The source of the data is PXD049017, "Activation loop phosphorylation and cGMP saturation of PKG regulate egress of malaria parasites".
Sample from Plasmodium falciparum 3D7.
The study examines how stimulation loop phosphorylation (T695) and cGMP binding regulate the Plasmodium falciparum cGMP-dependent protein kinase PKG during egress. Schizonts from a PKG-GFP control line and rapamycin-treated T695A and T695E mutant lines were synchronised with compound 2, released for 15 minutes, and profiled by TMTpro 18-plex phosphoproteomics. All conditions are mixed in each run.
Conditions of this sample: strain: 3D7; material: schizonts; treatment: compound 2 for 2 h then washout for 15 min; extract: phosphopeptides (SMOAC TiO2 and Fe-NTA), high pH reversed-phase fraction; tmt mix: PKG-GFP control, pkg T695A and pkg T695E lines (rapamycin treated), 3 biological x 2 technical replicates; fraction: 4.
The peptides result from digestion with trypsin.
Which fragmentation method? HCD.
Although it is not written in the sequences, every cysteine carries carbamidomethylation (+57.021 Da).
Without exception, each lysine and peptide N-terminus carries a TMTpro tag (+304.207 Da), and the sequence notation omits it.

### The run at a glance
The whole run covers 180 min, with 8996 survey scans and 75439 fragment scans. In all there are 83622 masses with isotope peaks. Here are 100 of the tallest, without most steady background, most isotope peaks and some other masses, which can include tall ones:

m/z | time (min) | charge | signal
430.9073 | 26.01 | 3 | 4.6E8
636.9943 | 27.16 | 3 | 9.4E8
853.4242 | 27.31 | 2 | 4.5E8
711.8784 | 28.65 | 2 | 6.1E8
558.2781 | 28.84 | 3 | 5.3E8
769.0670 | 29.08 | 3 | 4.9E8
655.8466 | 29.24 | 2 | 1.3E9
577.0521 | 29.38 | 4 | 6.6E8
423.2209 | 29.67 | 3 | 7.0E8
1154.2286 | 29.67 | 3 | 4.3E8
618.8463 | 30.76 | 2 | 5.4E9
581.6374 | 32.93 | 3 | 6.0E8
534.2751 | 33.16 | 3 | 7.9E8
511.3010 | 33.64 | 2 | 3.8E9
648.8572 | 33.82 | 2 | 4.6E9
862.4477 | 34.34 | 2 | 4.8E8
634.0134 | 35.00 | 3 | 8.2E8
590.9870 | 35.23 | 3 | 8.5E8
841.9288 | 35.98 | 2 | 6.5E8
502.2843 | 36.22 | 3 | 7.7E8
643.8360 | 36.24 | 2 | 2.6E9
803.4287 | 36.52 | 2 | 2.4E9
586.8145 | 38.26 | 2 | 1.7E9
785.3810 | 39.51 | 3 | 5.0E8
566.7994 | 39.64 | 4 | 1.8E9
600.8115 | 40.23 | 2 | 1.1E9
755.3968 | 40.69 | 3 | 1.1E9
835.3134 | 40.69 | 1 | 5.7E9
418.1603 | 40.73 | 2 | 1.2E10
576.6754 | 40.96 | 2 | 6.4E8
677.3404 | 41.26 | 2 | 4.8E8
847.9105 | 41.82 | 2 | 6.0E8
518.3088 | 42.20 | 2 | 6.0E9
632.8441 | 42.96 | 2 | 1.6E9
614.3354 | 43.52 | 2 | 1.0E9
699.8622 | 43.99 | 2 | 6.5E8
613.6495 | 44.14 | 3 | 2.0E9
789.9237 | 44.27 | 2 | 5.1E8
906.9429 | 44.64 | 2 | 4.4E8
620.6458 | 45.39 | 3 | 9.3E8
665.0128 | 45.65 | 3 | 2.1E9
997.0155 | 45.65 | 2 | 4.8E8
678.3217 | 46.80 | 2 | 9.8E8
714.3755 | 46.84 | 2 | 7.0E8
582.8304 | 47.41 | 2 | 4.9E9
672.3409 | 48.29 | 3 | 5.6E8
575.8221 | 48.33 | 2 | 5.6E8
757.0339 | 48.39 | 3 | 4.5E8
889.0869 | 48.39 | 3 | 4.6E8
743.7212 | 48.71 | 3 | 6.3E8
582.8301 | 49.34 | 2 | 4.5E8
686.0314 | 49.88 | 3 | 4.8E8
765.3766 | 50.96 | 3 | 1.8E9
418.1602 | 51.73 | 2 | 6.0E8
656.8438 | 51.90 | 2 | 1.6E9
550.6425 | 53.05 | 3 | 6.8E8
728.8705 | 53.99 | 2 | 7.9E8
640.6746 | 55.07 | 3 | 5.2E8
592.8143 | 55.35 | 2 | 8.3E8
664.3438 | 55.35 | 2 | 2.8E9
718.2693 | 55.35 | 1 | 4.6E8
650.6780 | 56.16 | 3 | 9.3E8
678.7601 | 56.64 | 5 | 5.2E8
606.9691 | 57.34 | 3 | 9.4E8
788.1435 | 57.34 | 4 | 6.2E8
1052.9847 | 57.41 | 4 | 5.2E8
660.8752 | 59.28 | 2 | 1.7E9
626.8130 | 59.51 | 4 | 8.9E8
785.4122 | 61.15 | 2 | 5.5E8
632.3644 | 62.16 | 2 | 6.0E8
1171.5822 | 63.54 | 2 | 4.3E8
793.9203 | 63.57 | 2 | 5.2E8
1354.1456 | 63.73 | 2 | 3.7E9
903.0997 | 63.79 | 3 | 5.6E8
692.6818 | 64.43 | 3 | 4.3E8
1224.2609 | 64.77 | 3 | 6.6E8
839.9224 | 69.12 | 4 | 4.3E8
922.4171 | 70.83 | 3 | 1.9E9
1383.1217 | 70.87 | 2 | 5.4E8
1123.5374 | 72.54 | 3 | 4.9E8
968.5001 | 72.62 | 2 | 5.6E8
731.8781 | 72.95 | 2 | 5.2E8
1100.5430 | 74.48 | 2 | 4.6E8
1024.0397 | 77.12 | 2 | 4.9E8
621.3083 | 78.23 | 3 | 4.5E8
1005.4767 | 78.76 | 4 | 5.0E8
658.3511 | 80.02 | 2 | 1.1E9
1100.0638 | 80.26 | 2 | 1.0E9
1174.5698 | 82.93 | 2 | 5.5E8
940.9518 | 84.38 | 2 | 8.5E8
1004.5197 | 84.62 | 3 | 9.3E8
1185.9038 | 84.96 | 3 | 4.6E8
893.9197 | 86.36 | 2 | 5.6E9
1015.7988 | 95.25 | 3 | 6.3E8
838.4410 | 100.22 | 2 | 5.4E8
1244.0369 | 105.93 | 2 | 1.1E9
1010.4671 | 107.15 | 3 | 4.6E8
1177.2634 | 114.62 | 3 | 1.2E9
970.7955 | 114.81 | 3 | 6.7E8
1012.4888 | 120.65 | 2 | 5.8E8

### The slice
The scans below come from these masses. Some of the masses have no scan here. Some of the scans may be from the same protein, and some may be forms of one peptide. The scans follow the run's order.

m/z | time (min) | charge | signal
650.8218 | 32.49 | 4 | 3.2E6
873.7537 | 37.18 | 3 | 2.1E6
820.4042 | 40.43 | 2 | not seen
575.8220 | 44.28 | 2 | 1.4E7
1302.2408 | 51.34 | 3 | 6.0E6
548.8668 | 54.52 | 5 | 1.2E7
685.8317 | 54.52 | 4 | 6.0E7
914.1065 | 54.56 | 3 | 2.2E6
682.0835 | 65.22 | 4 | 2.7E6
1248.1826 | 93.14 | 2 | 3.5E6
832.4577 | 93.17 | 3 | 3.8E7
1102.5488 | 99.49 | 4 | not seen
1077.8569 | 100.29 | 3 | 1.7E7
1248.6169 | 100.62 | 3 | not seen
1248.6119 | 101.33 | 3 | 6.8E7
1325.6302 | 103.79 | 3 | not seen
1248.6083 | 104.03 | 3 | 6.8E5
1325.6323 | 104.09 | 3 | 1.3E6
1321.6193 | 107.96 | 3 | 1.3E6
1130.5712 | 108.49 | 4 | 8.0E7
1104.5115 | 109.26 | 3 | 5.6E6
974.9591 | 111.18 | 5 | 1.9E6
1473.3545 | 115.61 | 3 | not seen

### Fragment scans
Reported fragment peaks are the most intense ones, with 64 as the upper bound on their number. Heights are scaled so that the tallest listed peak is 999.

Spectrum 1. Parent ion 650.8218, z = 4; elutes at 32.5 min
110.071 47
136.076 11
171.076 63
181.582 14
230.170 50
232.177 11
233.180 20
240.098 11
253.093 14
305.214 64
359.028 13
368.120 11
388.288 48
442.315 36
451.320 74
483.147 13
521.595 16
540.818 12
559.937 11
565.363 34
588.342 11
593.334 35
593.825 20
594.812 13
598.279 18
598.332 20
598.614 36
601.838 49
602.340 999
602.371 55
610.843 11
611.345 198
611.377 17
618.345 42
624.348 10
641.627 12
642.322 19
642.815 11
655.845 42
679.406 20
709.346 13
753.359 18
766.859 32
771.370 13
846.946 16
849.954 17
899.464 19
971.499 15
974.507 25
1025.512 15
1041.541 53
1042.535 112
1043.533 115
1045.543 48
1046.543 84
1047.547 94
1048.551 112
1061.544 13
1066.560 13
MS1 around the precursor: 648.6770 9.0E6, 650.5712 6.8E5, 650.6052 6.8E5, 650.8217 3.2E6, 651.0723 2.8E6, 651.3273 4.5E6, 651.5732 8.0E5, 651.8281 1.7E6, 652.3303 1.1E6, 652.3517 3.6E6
Annotated peaks: 451.320 = y1 | 565.363 = y2 | 679.406 = y3 | 540.818 = b4(2+) | 598.332 = b5(2+) | 655.845 = b6(2+) | 521.595 = b8(3+) | 559.937 = b9(3+) | 598.279 = b10(3+) | 110.071 = imm H | 305.214 = whole tag | 598.614 = b10(3+) M+1
Sequence: KNNDDDHDDDENNK (0.90)
Protein: Acyl-CoA synthetase (PF3D7_0619500, C6KT35)

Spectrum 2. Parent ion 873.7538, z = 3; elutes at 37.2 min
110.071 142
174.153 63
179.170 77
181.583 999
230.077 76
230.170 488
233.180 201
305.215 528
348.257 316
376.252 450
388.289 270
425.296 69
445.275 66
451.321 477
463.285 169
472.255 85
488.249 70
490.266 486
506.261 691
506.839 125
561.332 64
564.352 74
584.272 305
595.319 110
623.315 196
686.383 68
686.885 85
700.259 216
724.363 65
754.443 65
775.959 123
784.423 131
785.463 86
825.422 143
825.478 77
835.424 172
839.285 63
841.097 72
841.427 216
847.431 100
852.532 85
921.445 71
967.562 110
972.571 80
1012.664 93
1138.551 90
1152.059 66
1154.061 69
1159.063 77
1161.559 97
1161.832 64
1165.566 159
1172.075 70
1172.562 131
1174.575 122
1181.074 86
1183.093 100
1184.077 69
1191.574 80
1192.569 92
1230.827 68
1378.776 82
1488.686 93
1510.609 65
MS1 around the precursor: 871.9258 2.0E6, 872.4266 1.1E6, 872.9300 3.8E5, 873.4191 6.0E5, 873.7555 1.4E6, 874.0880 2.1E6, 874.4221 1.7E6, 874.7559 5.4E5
Annotated peaks: 451.321 = y1 | 1012.664 = y3 | 506.839 = y3(2+) | 564.352 = y4(2+) | 686.383 = y6(2+) | 376.252 = b1 | 463.285 = b2 | 623.315 = b3 | 724.363 = b4 | 445.275 = b2-H2O | 921.445 = b6-H3PO4 | 348.257 = a1 | 595.319 = a3 | 841.097 = prec-H3PO4(3+) | 305.215 = whole tag | 686.885 = y6(2+) M+1
Sequence: ASCTS[+79.9663]QNDEDDEKK (0.95)
Protein: Pantothenate kinase 2, putative (PF3D7_1437400, Q8IL92)

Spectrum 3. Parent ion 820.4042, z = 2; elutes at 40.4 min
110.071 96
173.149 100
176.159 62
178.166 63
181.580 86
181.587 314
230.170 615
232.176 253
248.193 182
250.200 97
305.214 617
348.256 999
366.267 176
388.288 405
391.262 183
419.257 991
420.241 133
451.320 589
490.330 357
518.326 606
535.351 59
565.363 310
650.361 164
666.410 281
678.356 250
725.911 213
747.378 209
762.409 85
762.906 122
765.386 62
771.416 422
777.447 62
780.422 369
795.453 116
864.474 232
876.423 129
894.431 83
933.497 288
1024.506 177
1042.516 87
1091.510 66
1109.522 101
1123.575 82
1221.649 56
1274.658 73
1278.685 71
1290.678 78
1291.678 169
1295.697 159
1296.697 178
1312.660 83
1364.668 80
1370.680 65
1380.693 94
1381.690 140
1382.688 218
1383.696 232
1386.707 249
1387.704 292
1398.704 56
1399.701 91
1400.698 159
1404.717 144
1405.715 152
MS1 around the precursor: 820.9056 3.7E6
Annotated peaks: 451.320 = y1 | 565.363 = y2 | 666.410 = y3 | 795.453 = y4 | 419.257 = b1 | 518.326 = b2 | 678.356 = b3 | 777.447 = y4-H2O | 864.474 = y5-H3PO4 | 1024.506 = y6-H3PO4 | 1123.575 = y7-H3PO4 | 747.378 = b4-H3PO4 | 876.423 = b5-H3PO4 | 1091.510 = b7-H3PO4 | 391.262 = a1 | 490.330 = a2 | 650.361 = a3 | 771.416 = prec-H3PO4(2+) | 305.214 = whole tag
Sequence: NVCS[+79.9663]ETNK (0.95); else NVCSET[+79.9663]NK (0.05)
The fragments leave the site open.
Protein: Pantothenate kinase 2, putative (PF3D7_1437400, Q8IL92)

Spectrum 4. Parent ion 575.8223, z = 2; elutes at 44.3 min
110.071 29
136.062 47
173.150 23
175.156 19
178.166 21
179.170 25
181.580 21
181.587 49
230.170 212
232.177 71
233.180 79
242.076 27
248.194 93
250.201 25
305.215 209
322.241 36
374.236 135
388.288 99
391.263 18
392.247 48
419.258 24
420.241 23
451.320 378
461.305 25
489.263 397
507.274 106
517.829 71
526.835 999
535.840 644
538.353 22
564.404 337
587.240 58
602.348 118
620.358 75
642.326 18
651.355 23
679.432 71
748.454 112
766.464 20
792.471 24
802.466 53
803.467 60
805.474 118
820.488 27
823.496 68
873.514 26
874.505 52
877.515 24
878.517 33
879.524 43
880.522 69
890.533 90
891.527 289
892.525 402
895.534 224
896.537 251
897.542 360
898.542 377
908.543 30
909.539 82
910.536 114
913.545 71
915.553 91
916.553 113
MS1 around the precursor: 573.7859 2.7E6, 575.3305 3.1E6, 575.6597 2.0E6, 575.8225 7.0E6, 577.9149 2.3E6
Annotated peaks: nothing assigned
Sequence: no peptide assigned

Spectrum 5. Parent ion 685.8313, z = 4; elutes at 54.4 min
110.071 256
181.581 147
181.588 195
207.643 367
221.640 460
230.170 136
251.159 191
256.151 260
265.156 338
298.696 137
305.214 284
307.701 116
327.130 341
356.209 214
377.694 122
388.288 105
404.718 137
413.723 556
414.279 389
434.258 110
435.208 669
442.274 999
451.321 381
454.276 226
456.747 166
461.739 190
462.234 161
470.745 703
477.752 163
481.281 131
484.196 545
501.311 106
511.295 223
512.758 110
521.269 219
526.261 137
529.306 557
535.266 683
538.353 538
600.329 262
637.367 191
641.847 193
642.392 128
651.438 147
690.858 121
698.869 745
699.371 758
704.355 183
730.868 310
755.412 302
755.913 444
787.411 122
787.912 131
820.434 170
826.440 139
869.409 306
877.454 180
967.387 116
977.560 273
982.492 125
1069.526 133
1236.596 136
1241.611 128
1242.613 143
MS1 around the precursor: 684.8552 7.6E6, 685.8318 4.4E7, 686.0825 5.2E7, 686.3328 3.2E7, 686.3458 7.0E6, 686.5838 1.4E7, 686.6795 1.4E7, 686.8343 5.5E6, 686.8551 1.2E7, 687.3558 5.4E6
Annotated peaks: 451.321 = y1 | 454.276 = y4(2+) | 600.329 = y6(2+) | 730.868 = y8(2+) | 787.411 = y9(2+) | 442.274 = b1 | 221.640 = b1(2+) | 529.306 = b2 | 265.156 = b2(2+) | 642.392 = b3 | 698.869 = y8-CH4SO(2+) | 755.412 = y9-CH4SO(2+) | 511.295 = b2-H2O | 256.151 = b2-H2O(2+) | 356.209 = b4-H3PO4(2+) | 826.440 = b5-H3PO4 | 413.723 = b5-H3PO4(2+) | 470.745 = b6-H3PO4(2+) | 1069.526 = b7-H3PO4 | 535.266 = b7-H3PO4(2+) | 414.279 = a1 | 501.311 = a2 | 110.071 = imm H | 305.214 = whole tag | 699.371 = y8-CH4SO(2+) M+1 | 755.913 = y9-CH4SO(2+) M+1 | 787.912 = y9(2+) M+1
Sequence: HSLS[+79.9663]DNEINM[+15.9949]YEYHRK (0.98)
Protein: Pantothenate kinase 2, putative (PF3D7_1437400, Q8IL92)

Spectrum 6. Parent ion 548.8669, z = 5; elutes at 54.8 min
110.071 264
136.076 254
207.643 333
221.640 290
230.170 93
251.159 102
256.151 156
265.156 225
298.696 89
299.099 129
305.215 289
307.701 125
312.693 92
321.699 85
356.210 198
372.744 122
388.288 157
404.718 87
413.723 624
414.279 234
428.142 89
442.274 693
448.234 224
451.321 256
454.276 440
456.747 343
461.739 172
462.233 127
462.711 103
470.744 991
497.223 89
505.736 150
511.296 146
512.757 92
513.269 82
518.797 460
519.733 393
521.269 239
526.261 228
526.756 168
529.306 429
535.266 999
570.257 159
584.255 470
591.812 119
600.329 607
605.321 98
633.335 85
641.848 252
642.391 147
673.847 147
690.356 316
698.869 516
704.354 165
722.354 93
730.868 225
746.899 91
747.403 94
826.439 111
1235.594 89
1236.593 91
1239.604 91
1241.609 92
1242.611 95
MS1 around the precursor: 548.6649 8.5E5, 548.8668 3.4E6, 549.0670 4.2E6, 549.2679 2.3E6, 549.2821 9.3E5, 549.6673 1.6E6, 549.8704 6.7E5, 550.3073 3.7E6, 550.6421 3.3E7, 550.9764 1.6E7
Same neutral mass as scan 5, in a different charge state and at about the same time. Shared peaks include that scan's b1(2+), b2, b2(2+), b3, y1, y4(2+), y6(2+) and y8(2+).
Annotated peaks: 451.321 = y1 | 372.744 = y3(2+) | 454.276 = y4(2+) | 518.797 = y5(2+) | 600.329 = y6(2+) | 673.847 = y7(2+) | 730.868 = y8(2+) | 442.274 = b1 | 221.640 = b1(2+) | 529.306 = b2 | 265.156 = b2(2+) | 642.391 = b3 | 321.699 = b3(2+) | 462.711 = b5(2+) | 519.733 = b6(2+) | 584.255 = b7(2+) | 641.848 = y7-CH4SO(2+) | 698.869 = y8-CH4SO(2+) | 511.296 = b2-H2O | 256.151 = b2-H2O(2+) | 312.693 = b3-H2O(2+) | 356.210 = b4-H3PO4(2+) | 826.439 = b5-H3PO4 | 413.723 = b5-H3PO4(2+) | 470.744 = b6-H3PO4(2+) | 535.266 = b7-H3PO4(2+) | 591.812 = b8-H3PO4(2+) | 722.354 = b10-H3PO4(2+) | 414.279 = a1 | 110.071 = imm H | 136.076 = imm Y | 305.215 = whole tag
Sequence: HSLS[+79.9663]DNEINM[+15.9949]YEYHRK (0.99)
Protein: Pantothenate kinase 2, putative (PF3D7_1437400, Q8IL92)

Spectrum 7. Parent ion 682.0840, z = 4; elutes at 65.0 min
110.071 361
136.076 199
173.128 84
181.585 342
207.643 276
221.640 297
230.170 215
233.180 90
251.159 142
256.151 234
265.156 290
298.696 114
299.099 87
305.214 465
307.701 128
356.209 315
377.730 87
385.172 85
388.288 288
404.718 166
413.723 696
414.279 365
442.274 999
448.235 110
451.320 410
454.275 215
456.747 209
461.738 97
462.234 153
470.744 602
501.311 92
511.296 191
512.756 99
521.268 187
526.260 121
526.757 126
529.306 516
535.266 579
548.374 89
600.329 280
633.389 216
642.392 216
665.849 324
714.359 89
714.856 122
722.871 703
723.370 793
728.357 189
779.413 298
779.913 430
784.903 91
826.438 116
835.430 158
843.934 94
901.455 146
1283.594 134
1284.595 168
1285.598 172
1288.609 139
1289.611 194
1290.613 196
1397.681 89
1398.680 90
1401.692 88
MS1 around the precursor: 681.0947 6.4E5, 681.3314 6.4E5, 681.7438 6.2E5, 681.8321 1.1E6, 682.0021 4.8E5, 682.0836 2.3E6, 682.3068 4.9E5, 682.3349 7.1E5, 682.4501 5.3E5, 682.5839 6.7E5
Annotated peaks: 451.320 = y1 | 454.275 = y4(2+) | 600.329 = y6(2+) | 665.849 = y7(2+) | 722.871 = y8(2+) | 779.413 = y9(2+) | 843.934 = y10(2+) | 442.274 = b1 | 221.640 = b1(2+) | 529.306 = b2 | 265.156 = b2(2+) | 642.392 = b3 | 511.296 = b2-H2O | 256.151 = b2-H2O(2+) | 356.209 = b4-H3PO4(2+) | 826.438 = b5-H3PO4 | 413.723 = b5-H3PO4(2+) | 470.744 = b6-H3PO4(2+) | 535.266 = b7-H3PO4(2+) | 414.279 = a1 | 501.311 = a2 | 110.071 = imm H | 136.076 = imm Y | 305.214 = whole tag | 723.370 = y8(2+) M+1 | 779.913 = y9(2+) M+1
Sequence: HSLS[+79.9663]DNEINMYEYHRK isolated at M+1 (0.98)
Protein: Pantothenate kinase 2, putative (PF3D7_1437400, Q8IL92)

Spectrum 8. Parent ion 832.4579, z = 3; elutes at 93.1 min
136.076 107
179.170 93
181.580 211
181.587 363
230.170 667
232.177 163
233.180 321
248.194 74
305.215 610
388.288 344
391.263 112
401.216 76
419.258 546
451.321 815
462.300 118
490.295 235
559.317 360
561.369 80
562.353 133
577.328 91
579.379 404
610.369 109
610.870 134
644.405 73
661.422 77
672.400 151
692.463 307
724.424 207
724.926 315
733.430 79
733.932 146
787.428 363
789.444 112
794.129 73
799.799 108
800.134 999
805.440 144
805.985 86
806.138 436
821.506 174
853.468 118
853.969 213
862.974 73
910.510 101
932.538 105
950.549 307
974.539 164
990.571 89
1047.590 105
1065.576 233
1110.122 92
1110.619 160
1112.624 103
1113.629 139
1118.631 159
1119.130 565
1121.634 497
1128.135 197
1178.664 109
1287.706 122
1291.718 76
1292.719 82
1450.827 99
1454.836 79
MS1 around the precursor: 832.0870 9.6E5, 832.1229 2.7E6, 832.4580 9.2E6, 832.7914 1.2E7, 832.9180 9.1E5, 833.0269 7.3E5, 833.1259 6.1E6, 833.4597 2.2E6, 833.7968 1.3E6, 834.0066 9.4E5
Annotated peaks: 451.321 = y1 | 579.379 = y2 | 692.463 = y3 | 821.506 = y4 | 950.549 = y5 | 1065.576 = y6 | 1178.664 = y7 | 805.985 = y8(2+) | 419.258 = b1 | 490.295 = b2 | 561.369 = y2-H2O | 562.353 = y2-NH3 | 932.538 = y5-H2O | 559.317 = b3-H3PO4 | 672.400 = b4-H3PO4 | 787.428 = b5-H3PO4 | 610.369 = b6-H3PO4(2+) | 724.424 = b8-H3PO4(2+) | 853.468 = b10-H3PO4(2+) | 391.263 = a1 | 462.300 = a2 | 799.799 = prec-H3PO4(3+) | 661.422 = int. LDK | 305.215 = whole tag | 610.870 = b6-H3PO4(2+) M+1 | 724.926 = b8-H3PO4(2+) M+1 | 853.969 = b10-H3PO4(2+) M+1
Sequence: NAS[+79.9663]LDKIDEELQK (0.99)
Protein: Early transcribed membrane protein 5 (PF3D7_0532100, A0A5K1K7X4)

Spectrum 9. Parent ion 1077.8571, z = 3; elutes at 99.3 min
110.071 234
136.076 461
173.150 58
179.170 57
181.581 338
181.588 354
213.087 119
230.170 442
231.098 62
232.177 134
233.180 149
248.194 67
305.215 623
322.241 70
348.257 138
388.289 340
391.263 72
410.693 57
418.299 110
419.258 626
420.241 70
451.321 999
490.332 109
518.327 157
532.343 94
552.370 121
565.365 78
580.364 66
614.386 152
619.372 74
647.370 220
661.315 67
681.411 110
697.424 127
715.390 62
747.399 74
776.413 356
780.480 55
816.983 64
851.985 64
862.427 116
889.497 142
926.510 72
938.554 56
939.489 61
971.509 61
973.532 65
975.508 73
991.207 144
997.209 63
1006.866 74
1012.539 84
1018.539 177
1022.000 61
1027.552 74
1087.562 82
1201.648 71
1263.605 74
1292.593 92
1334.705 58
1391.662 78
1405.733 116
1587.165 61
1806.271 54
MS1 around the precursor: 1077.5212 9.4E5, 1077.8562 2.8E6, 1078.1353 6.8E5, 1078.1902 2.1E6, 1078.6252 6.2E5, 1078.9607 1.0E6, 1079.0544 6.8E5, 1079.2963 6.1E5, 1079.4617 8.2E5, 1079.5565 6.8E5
Annotated peaks: 451.321 = y1 | 552.370 = y2 | 681.411 = y3 | 780.480 = y4 | 938.554 = y6 | 419.258 = b1 | 747.399 = b4 | 862.427 = b5 | 975.508 = b6 | 1292.593 = b9 | 1391.662 = b10 | 391.263 = a1 | 305.215 = whole tag
Sequence: NNVDDLDSDVEEADVTEESAVETK (0.85); else other (0.15)
Protein: Early transcribed membrane protein 5 (PF3D7_0532100, A0A5K1K7X4)

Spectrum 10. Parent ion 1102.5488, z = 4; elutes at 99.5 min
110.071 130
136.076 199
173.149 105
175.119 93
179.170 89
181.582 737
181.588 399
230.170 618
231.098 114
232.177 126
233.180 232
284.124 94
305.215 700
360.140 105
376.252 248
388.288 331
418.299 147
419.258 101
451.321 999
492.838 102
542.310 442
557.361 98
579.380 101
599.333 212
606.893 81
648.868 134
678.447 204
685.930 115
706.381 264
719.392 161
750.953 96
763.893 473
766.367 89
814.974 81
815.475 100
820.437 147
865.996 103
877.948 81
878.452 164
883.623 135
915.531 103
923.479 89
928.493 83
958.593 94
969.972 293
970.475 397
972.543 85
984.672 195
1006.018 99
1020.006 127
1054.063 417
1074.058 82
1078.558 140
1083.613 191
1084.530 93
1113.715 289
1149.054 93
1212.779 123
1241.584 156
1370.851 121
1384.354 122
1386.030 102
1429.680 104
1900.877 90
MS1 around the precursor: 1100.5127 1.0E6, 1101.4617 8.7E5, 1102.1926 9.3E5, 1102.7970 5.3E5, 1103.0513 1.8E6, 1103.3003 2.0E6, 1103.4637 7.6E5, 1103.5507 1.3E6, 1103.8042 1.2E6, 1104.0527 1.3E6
Annotated peaks: 451.321 = y1 | 883.623 = y2 | 984.672 = y3 | 492.838 = y3(2+) | 1113.715 = y4 | 557.361 = y4(2+) | 1212.779 = y5 | 606.893 = y5(2+) | 1370.851 = y7 | 685.930 = y7(2+) | 814.974 = y9(2+) | 972.543 = y12(2+) | 376.252 = b1 | 360.140 = int. TEE | 305.215 = whole tag | 815.475 = y9(2+) M+1
Sequence: ACKNNVDDLDS[+79.9663]DVEEADVTEESAVETKK (0.85); else other (0.15)
Protein: Early transcribed membrane protein 5 (PF3D7_0532100, A0A5K1K7X4)

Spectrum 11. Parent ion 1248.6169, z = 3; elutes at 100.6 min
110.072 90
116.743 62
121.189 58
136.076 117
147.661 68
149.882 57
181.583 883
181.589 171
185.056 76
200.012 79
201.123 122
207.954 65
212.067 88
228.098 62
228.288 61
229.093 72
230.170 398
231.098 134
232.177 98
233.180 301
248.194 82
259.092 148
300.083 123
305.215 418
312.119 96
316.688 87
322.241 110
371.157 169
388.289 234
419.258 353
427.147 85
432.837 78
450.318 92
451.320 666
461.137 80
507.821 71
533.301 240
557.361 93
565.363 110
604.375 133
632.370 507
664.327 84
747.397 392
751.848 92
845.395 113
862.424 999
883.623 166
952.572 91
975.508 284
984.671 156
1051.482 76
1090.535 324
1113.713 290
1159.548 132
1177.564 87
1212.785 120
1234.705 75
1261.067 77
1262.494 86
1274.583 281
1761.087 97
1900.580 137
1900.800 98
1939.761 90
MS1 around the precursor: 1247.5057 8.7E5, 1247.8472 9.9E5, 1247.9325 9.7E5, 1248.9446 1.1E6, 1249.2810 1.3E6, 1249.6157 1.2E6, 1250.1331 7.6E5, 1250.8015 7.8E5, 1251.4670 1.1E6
Relative to scan 10, the neutral mass is about 663.34 Da lighter. Recurring here: that scan's y1, y2, y3, y4, y4(2+) and y5.
Annotated peaks: 451.320 = y1 | 883.623 = y2 | 984.671 = y3 | 1113.713 = y4 | 557.361 = y4(2+) | 1212.785 = y5 | 419.258 = b1 | 533.301 = b2 | 632.370 = b3 | 747.397 = b4 | 862.424 = b5 | 975.508 = b6 | 1090.535 = b7 | 845.395 = b5-NH3 | 1159.548 = b8-H3PO4 | 1274.583 = b9-H3PO4 | 604.375 = a3 | 201.123 = int. VT | 231.098 = int. TE | 259.092 = int. EE | 305.215 = whole tag
Sequence: NNVDDLDS[+79.9663]DVEEADVTEESAVETKK (0.50); else NNVDDLDSDVEEADVTEES[+79.9663]AVETKK (0.30); else NNVDDLDSDVEEADVT[+79.9663]EESAVETKK (0.15)
The fragments leave the site open.
Protein: Early transcribed membrane protein 5 (PF3D7_0532100, A0A5K1K7X4)

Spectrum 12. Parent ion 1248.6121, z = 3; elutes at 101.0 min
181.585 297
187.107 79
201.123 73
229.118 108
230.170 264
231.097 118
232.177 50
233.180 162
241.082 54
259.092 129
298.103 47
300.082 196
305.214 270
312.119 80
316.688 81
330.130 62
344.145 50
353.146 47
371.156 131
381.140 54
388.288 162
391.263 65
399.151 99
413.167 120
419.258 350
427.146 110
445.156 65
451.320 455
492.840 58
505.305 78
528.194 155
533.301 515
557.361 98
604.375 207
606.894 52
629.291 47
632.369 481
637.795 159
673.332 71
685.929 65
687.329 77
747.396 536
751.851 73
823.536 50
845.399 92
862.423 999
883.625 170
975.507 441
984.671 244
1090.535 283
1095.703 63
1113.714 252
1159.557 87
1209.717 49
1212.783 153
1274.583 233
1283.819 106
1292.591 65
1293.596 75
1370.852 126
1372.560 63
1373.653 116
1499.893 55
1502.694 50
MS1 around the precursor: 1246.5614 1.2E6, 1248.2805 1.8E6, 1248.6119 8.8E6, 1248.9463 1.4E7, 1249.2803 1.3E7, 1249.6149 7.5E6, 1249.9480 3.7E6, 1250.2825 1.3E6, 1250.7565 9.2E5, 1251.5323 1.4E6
Against scan 10, this peptide measures about 663.35 Da lighter. Recurring here: that scan's y3, y3(2+), y4, y4(2+), y5, y5(2+), y7 and y7(2+).
Annotated peaks: 451.320 = y1 | 883.625 = y2 | 984.671 = y3 | 492.840 = y3(2+) | 1113.714 = y4 | 557.361 = y4(2+) | 1212.783 = y5 | 606.894 = y5(2+) | 1283.819 = y6 | 1370.852 = y7 | 685.929 = y7(2+) | 1499.893 = y8 | 419.258 = b1 | 533.301 = b2 | 632.369 = b3 | 747.396 = b4 | 862.423 = b5 | 975.507 = b6 | 1090.535 = b7 | 1372.560 = b9 | 1095.703 = y4-H2O | 845.399 = b5-NH3 | 1159.557 = b8-H3PO4 | 1274.583 = b9-H3PO4 | 1373.653 = b10-H3PO4 | 1502.694 = b11-H3PO4 | 391.263 = a1 | 505.305 = a2 | 604.375 = a3 | 201.123 = int. VT | 229.118 = int. DL | 231.097 = int. TE | 241.082 = int. EE-H2O | 259.092 = int. EE | 330.130 = int. VDD | 344.145 = int. DDL | 445.156 = int. EEAD | 305.214 = whole tag
Sequence: NNVDDLDS[+79.9663]DVEEADVTEESAVETKK (0.99)
Protein: Early transcribed membrane protein 5 (PF3D7_0532100, A0A5K1K7X4)

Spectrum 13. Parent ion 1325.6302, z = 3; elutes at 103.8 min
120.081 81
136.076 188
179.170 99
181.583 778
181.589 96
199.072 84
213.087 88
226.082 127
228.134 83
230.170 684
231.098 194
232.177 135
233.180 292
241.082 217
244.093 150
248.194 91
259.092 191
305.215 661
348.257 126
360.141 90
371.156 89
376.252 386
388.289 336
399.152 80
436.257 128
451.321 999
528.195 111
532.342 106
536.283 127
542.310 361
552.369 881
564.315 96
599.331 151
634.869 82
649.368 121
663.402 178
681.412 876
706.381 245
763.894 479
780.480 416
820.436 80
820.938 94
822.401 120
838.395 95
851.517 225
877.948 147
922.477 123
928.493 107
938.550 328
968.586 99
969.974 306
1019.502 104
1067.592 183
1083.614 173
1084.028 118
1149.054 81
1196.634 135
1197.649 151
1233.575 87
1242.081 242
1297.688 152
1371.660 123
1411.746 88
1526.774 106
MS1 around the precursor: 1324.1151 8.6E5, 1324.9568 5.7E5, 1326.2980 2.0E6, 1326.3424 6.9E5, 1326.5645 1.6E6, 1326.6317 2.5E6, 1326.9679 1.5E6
Compared with scan 10, the neutral mass is about 432.30 Da lighter. Shared peaks include scan 10's b1 and y1. Shifted by that mass: that scan's y3 to 552.369 (y2 here), y4 to 681.412 (y3 here), y5 to 780.480 (y4 here), y7 to 938.550 (y6 here).
Annotated peaks: 451.321 = y1 | 552.369 = y2 | 681.412 = y3 | 780.480 = y4 | 851.517 = y5 | 938.550 = y6 | 1067.592 = y7 | 1196.634 = y8 | 1297.688 = y9 | 376.252 = b1 | 536.283 = b2 | 968.586 = b3 | 663.402 = y3-H2O | 348.257 = a1 | 360.141 = int. TEE | 305.215 = whole tag
Sequence: ACKNNVDDLDS[+79.9663]DVEEADVTEESAVETK (0.90)
Protein: Early transcribed membrane protein 5 (PF3D7_0532100, A0A5K1K7X4)

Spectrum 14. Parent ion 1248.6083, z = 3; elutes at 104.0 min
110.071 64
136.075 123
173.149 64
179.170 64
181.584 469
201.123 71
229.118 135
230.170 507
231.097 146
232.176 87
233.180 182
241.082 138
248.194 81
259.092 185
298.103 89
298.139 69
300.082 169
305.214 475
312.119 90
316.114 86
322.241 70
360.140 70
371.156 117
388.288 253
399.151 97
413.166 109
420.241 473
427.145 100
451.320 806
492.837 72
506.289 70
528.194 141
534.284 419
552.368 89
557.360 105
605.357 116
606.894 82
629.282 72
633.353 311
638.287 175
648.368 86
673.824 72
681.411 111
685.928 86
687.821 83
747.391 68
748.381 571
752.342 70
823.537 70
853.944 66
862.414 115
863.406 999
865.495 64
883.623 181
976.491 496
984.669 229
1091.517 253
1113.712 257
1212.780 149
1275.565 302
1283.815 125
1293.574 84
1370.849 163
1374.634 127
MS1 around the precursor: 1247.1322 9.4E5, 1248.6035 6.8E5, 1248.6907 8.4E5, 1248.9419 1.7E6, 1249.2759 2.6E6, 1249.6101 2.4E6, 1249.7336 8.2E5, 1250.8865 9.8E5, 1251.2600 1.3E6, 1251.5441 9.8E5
The same precursor as scan 12, but 3 min later. The peaks in common include that scan's y3(2+), y4, y4(2+), y5, y5(2+), y6, y7 and y7(2+).
Annotated peaks: 451.320 = y1 | 883.623 = y2 | 984.669 = y3 | 492.837 = y3(2+) | 1113.712 = y4 | 557.360 = y4(2+) | 1212.780 = y5 | 606.894 = y5(2+) | 1283.815 = y6 | 1370.849 = y7 | 685.928 = y7(2+) | 865.495 = y10(2+) | 747.391 = b4 | 862.414 = b5 | 298.103 = int. EAD-H2O | 316.114 = int. EAD | 360.140 = int. TEE | 305.214 = whole tag
Sequence: NNVDDLDS[+79.9663]DVEEADVTEESAVETKK (0.85); else NNVDDLDSDVEEADVT[+79.9663]EESAVETKK (0.05)
The fragments leave the site open.
Protein: Early transcribed membrane protein 5 (PF3D7_0532100, A0A5K1K7X4)

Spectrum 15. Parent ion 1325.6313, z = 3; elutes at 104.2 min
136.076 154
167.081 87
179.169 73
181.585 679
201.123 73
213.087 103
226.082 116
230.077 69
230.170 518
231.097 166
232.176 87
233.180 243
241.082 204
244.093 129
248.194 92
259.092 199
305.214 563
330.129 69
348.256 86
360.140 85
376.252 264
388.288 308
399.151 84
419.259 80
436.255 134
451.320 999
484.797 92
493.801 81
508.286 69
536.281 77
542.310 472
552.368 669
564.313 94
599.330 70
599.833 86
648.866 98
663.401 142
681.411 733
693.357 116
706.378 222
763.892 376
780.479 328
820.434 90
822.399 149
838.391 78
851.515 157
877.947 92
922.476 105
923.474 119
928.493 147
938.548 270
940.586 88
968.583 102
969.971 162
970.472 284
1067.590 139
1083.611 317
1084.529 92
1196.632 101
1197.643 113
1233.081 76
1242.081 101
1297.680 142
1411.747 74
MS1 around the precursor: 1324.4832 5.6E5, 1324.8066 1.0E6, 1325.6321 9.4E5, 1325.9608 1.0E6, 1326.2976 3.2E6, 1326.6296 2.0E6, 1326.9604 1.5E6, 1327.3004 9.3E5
The same precursor as scan 13 and at about the same time. Recurring here: that scan's y2, y3, y4, y5, y6, y7, y8 and y9.
Annotated peaks: 451.320 = y1 | 552.368 = y2 | 681.411 = y3 | 780.479 = y4 | 851.515 = y5 | 938.548 = y6 | 1067.590 = y7 | 1196.632 = y8 | 1297.680 = y9 | 376.252 = b1 | 536.281 = b2 | 968.583 = b3 | 484.797 = b3(2+) | 663.401 = y3-H2O | 348.256 = a1 | 508.286 = a2 | 940.586 = a3 | 330.129 = int. VDD | 360.140 = int. TEE | 305.214 = whole tag | 1197.643 = y8 M+1
Sequence: ACKNNVDDLDS[+79.9663]DVEEADVTEESAVETK (0.98)
Protein: Early transcribed membrane protein 5 (PF3D7_0532100, A0A5K1K7X4)

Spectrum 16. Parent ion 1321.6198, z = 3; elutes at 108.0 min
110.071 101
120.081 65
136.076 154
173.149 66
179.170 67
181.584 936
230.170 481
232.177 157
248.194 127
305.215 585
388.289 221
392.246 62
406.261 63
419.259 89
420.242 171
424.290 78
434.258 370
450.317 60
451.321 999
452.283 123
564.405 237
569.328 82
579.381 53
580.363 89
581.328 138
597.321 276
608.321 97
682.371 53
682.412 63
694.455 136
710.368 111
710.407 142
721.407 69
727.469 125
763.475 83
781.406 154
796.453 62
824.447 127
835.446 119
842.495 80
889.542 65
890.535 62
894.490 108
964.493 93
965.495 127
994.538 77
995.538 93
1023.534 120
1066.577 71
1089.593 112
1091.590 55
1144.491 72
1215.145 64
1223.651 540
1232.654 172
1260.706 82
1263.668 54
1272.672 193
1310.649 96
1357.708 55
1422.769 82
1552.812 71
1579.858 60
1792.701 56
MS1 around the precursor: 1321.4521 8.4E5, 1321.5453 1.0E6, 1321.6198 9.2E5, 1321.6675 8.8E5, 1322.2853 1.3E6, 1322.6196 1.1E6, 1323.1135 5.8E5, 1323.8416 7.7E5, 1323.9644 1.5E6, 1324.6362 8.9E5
Annotated peaks: 451.321 = y1 | 564.405 = y2 | 727.469 = y3 | 842.495 = y4 | 434.258 = b1 | 597.321 = b2 | 710.407 = b3 | 824.447 = b4 | 1066.577 = b6 | 1310.649 = b8 | 406.261 = a1 | 569.328 = a2 | 682.412 = a3 | 796.453 = a4 | 136.076 = imm Y | 305.215 = whole tag
Sequence: EYINLEEDVS[+79.9663]KSDEYNNCDDDYIK (0.35); else EYINLEEDVSKS[+79.9663]DEYNNCDDDYIK (0.30); else EYINLEEDVSKSDEY[+79.9663]NNCDDDYIK (0.25)
The fragments leave the site open.
Protein: Pantothenate kinase 2, putative (PF3D7_1437400, Q8IL92)

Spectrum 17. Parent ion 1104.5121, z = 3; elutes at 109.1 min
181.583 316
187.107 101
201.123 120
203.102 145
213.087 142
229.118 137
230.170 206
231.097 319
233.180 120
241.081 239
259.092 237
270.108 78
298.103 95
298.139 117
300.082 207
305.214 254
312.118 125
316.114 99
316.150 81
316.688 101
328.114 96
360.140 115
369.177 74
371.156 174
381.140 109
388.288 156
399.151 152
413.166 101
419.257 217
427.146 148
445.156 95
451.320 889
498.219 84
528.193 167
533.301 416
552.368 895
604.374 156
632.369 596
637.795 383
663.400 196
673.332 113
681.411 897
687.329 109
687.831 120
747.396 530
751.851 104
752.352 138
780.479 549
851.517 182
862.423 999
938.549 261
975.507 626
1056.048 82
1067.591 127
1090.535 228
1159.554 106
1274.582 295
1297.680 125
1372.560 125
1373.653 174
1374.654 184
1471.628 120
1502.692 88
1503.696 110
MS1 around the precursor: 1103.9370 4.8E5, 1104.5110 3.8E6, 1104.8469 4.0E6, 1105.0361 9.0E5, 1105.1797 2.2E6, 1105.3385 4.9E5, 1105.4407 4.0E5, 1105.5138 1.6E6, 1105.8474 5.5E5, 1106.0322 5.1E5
Compared with scan 9, the neutral mass is about 79.97 Da heavier. Shared peaks include that scan's b4, b5, b6, y1, y2, y3, y4 and y6. Moved by the same mass: scan 9's b9 to 1372.560, b10 to 1471.628.
Annotated peaks: 451.320 = y1 | 552.368 = y2 | 681.411 = y3 | 780.479 = y4 | 851.517 = y5 | 938.549 = y6 | 1067.591 = y7 | 1297.680 = y9 | 419.257 = b1 | 533.301 = b2 | 632.369 = b3 | 747.396 = b4 | 862.423 = b5 | 975.507 = b6 | 1090.535 = b7 | 1372.560 = b9 | 1471.628 = b10 | 663.400 = y3-H2O | 1159.554 = b8-H3PO4 | 1274.582 = b9-H3PO4 | 1373.653 = b10-H3PO4 | 1502.692 = b11-H3PO4 | 604.374 = a3 | 201.123 = int. VT | 203.102 = int. TE-CO | 213.087 = int. TE-H2O | 229.118 = int. DL | 231.097 = int. TE | 241.081 = int. EE-H2O | 259.092 = int. EE | 298.103 = int. EAD-H2O | 298.139 = int. DVT-H2O | 316.114 = int. EAD | 316.150 = int. DVT | 360.140 = int. TEE | 445.156 = int. EEAD | 305.214 = whole tag | 1374.654 = b10-H3PO4 M+1 | 1503.696 = b11-H3PO4 M+1
Sequence: NNVDDLDS[+79.9663]DVEEADVTEESAVETK (0.99)
Protein: Early transcribed membrane protein 5 (PF3D7_0532100, A0A5K1K7X4)

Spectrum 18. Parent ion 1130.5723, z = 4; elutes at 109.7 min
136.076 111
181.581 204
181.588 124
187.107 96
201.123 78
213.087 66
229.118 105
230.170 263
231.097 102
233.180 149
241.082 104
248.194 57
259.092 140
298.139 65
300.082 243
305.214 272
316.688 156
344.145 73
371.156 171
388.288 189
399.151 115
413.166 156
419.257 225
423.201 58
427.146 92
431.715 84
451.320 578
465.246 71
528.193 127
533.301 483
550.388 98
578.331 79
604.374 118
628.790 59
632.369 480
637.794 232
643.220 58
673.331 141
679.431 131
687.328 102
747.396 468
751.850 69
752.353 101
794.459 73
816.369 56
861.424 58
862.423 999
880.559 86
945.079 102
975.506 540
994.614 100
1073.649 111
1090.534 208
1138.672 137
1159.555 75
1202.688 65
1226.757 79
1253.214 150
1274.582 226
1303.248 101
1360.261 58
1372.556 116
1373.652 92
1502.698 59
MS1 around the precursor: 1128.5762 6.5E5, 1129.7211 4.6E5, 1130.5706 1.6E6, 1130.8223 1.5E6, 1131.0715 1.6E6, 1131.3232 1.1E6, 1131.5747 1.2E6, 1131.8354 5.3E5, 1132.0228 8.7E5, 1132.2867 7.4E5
Relative to scan 12, this peptide measures about 775.45 Da heavier. The peaks in common include that scan's b2, b3, b4, b5, b6, b7, b9 and y1. Shifted by that mass, divided by the ion's charge: scan 12's y3(2+) to 880.559 (y7(2+) here), y4(2+) to 945.079 (y8(2+) here), y5(2+) to 994.614 (y9(2+) here), y7(2+) to 1073.649 (y11(2+) here).
Annotated peaks: 451.320 = y1 | 550.388 = y2 | 679.431 = y3 | 794.459 = y4 | 1226.757 = y5 | 880.559 = y7(2+) | 945.079 = y8(2+) | 994.614 = y9(2+) | 1073.649 = y11(2+) | 1202.688 = y13(2+) | 1253.214 = y14(2+) | 1360.261 = y16(2+) | 419.257 = b1 | 533.301 = b2 | 632.369 = b3 | 747.396 = b4 | 862.423 = b5 | 975.506 = b6 | 1090.534 = b7 | 1372.556 = b9 | 1159.555 = b8-H3PO4 | 1274.582 = b9-H3PO4 | 1373.652 = b10-H3PO4 | 1502.698 = b11-H3PO4 | 604.374 = a3 | 201.123 = int. VT | 213.087 = int. TE-H2O | 229.118 = int. DL | 231.097 = int. TE | 241.082 = int. EE-H2O | 259.092 = int. EE | 344.145 = int. DDL | 305.214 = whole tag
Sequence: NNVDDLDS[+79.9663]DVEEADVTEESAVETKKDEVK (0.99)
Protein: Early transcribed membrane protein 5 (PF3D7_0532100, A0A5K1K7X4)

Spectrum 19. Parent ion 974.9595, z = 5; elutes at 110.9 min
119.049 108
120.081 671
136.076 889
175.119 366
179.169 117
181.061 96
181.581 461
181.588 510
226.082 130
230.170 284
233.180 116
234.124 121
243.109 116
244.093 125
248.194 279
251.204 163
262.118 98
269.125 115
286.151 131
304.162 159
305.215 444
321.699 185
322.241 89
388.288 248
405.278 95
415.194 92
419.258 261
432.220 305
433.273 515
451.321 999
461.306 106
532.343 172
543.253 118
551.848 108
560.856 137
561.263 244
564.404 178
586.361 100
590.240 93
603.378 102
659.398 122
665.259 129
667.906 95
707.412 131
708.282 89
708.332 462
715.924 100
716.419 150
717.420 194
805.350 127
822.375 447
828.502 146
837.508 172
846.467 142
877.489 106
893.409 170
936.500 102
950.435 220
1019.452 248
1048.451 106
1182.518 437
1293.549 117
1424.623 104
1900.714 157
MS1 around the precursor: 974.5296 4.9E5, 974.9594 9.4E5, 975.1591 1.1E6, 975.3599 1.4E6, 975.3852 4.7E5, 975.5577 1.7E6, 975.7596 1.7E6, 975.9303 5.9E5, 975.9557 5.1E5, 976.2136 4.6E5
Annotated peaks: nothing assigned
Sequence: unidentified

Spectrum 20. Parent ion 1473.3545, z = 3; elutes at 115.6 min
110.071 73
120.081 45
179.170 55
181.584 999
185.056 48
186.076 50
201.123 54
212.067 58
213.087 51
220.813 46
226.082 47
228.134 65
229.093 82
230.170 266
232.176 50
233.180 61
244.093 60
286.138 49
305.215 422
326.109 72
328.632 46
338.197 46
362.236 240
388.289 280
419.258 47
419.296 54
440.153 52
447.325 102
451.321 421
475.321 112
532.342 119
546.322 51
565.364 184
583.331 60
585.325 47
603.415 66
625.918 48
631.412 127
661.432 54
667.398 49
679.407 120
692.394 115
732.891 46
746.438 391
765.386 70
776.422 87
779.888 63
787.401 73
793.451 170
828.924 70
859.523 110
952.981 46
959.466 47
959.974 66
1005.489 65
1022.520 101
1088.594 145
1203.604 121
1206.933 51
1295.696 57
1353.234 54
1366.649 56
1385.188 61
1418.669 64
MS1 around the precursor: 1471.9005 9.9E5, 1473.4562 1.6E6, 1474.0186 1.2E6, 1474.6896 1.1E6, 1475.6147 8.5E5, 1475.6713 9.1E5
Annotated peaks: nothing assigned
Sequence: no confident match

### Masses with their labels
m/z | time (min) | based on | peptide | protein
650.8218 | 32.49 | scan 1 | KNNDDDHDDDENNK | Acyl-CoA synthetase (C6KT35)
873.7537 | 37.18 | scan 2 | ASCTS[+79.9663]QNDEDDEKK | Pantothenate kinase 2, putative (Q8IL92)
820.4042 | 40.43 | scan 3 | NVCS[+79.9663]ETNK (site uncertain) | Pantothenate kinase 2, putative (Q8IL92)
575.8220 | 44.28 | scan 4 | no label | -
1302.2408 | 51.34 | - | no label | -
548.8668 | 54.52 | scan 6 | HSLS[+79.9663]DNEINM[+15.9949]YEYHRK | Pantothenate kinase 2, putative (Q8IL92)
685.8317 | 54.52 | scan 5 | HSLS[+79.9663]DNEINM[+15.9949]YEYHRK | Pantothenate kinase 2, putative (Q8IL92)
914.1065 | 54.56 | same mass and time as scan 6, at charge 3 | HSLS[+79.9663]DNEINM[+15.9949]YEYHRK | Pantothenate kinase 2, putative (Q8IL92)
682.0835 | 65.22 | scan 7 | HSLS[+79.9663]DNEINMYEYHRK isolated at M+1 | Pantothenate kinase 2, putative (Q8IL92)
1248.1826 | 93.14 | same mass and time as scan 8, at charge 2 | NAS[+79.9663]LDKIDEELQK | Early transcribed membrane protein 5 (A0A5K1K7X4)
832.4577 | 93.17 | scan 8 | NAS[+79.9663]LDKIDEELQK | Early transcribed membrane protein 5 (A0A5K1K7X4)
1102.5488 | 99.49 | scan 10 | ACKNNVDDLDS[+79.9663]DVEEADVTEESAVETKK | Early transcribed membrane protein 5 (A0A5K1K7X4)
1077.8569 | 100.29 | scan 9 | NNVDDLDSDVEEADVTEESAVETK | Early transcribed membrane protein 5 (A0A5K1K7X4)
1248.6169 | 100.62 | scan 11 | NNVDDLDS[+79.9663]DVEEADVTEESAVETKK (site uncertain) | Early transcribed membrane protein 5 (A0A5K1K7X4)
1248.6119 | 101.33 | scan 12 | NNVDDLDS[+79.9663]DVEEADVTEESAVETKK | Early transcribed membrane protein 5 (A0A5K1K7X4)
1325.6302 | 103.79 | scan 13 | ACKNNVDDLDS[+79.9663]DVEEADVTEESAVETK | Early transcribed membrane protein 5 (A0A5K1K7X4)
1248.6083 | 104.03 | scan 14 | NNVDDLDS[+79.9663]DVEEADVTEESAVETKK (site uncertain) | Early transcribed membrane protein 5 (A0A5K1K7X4)
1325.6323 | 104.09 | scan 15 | ACKNNVDDLDS[+79.9663]DVEEADVTEESAVETK | Early transcribed membrane protein 5 (A0A5K1K7X4)
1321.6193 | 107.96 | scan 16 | EYINLEEDVS[+79.9663]KSDEYNNCDDDYIK (site uncertain) | Pantothenate kinase 2, putative (Q8IL92)
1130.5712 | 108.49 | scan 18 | NNVDDLDS[+79.9663]DVEEADVTEESAVETKKDEVK | Early transcribed membrane protein 5 (A0A5K1K7X4)
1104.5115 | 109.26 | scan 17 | NNVDDLDS[+79.9663]DVEEADVTEESAVETK | Early transcribed membrane protein 5 (A0A5K1K7X4)
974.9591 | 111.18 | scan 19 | no label | -
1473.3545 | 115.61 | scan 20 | no label | -

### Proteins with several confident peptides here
- Scans 2, 3, 5, 6, 7 and 16: 4 peptides of Pantothenate kinase 2, putative (PF3D7_1437400, Q8IL92). These scans cover residues 76-99, 275-288, 568-583 and 651-658 of its 766 residues.
- Scans 8, 9, 10, 11, 12, 13, 14, 15, 17 and 18: 6 peptides of Early transcribed membrane protein 5 (PF3D7_0532100, A0A5K1K7X4). These scans cover residues 92-104 and 142-173 of its 181 residues.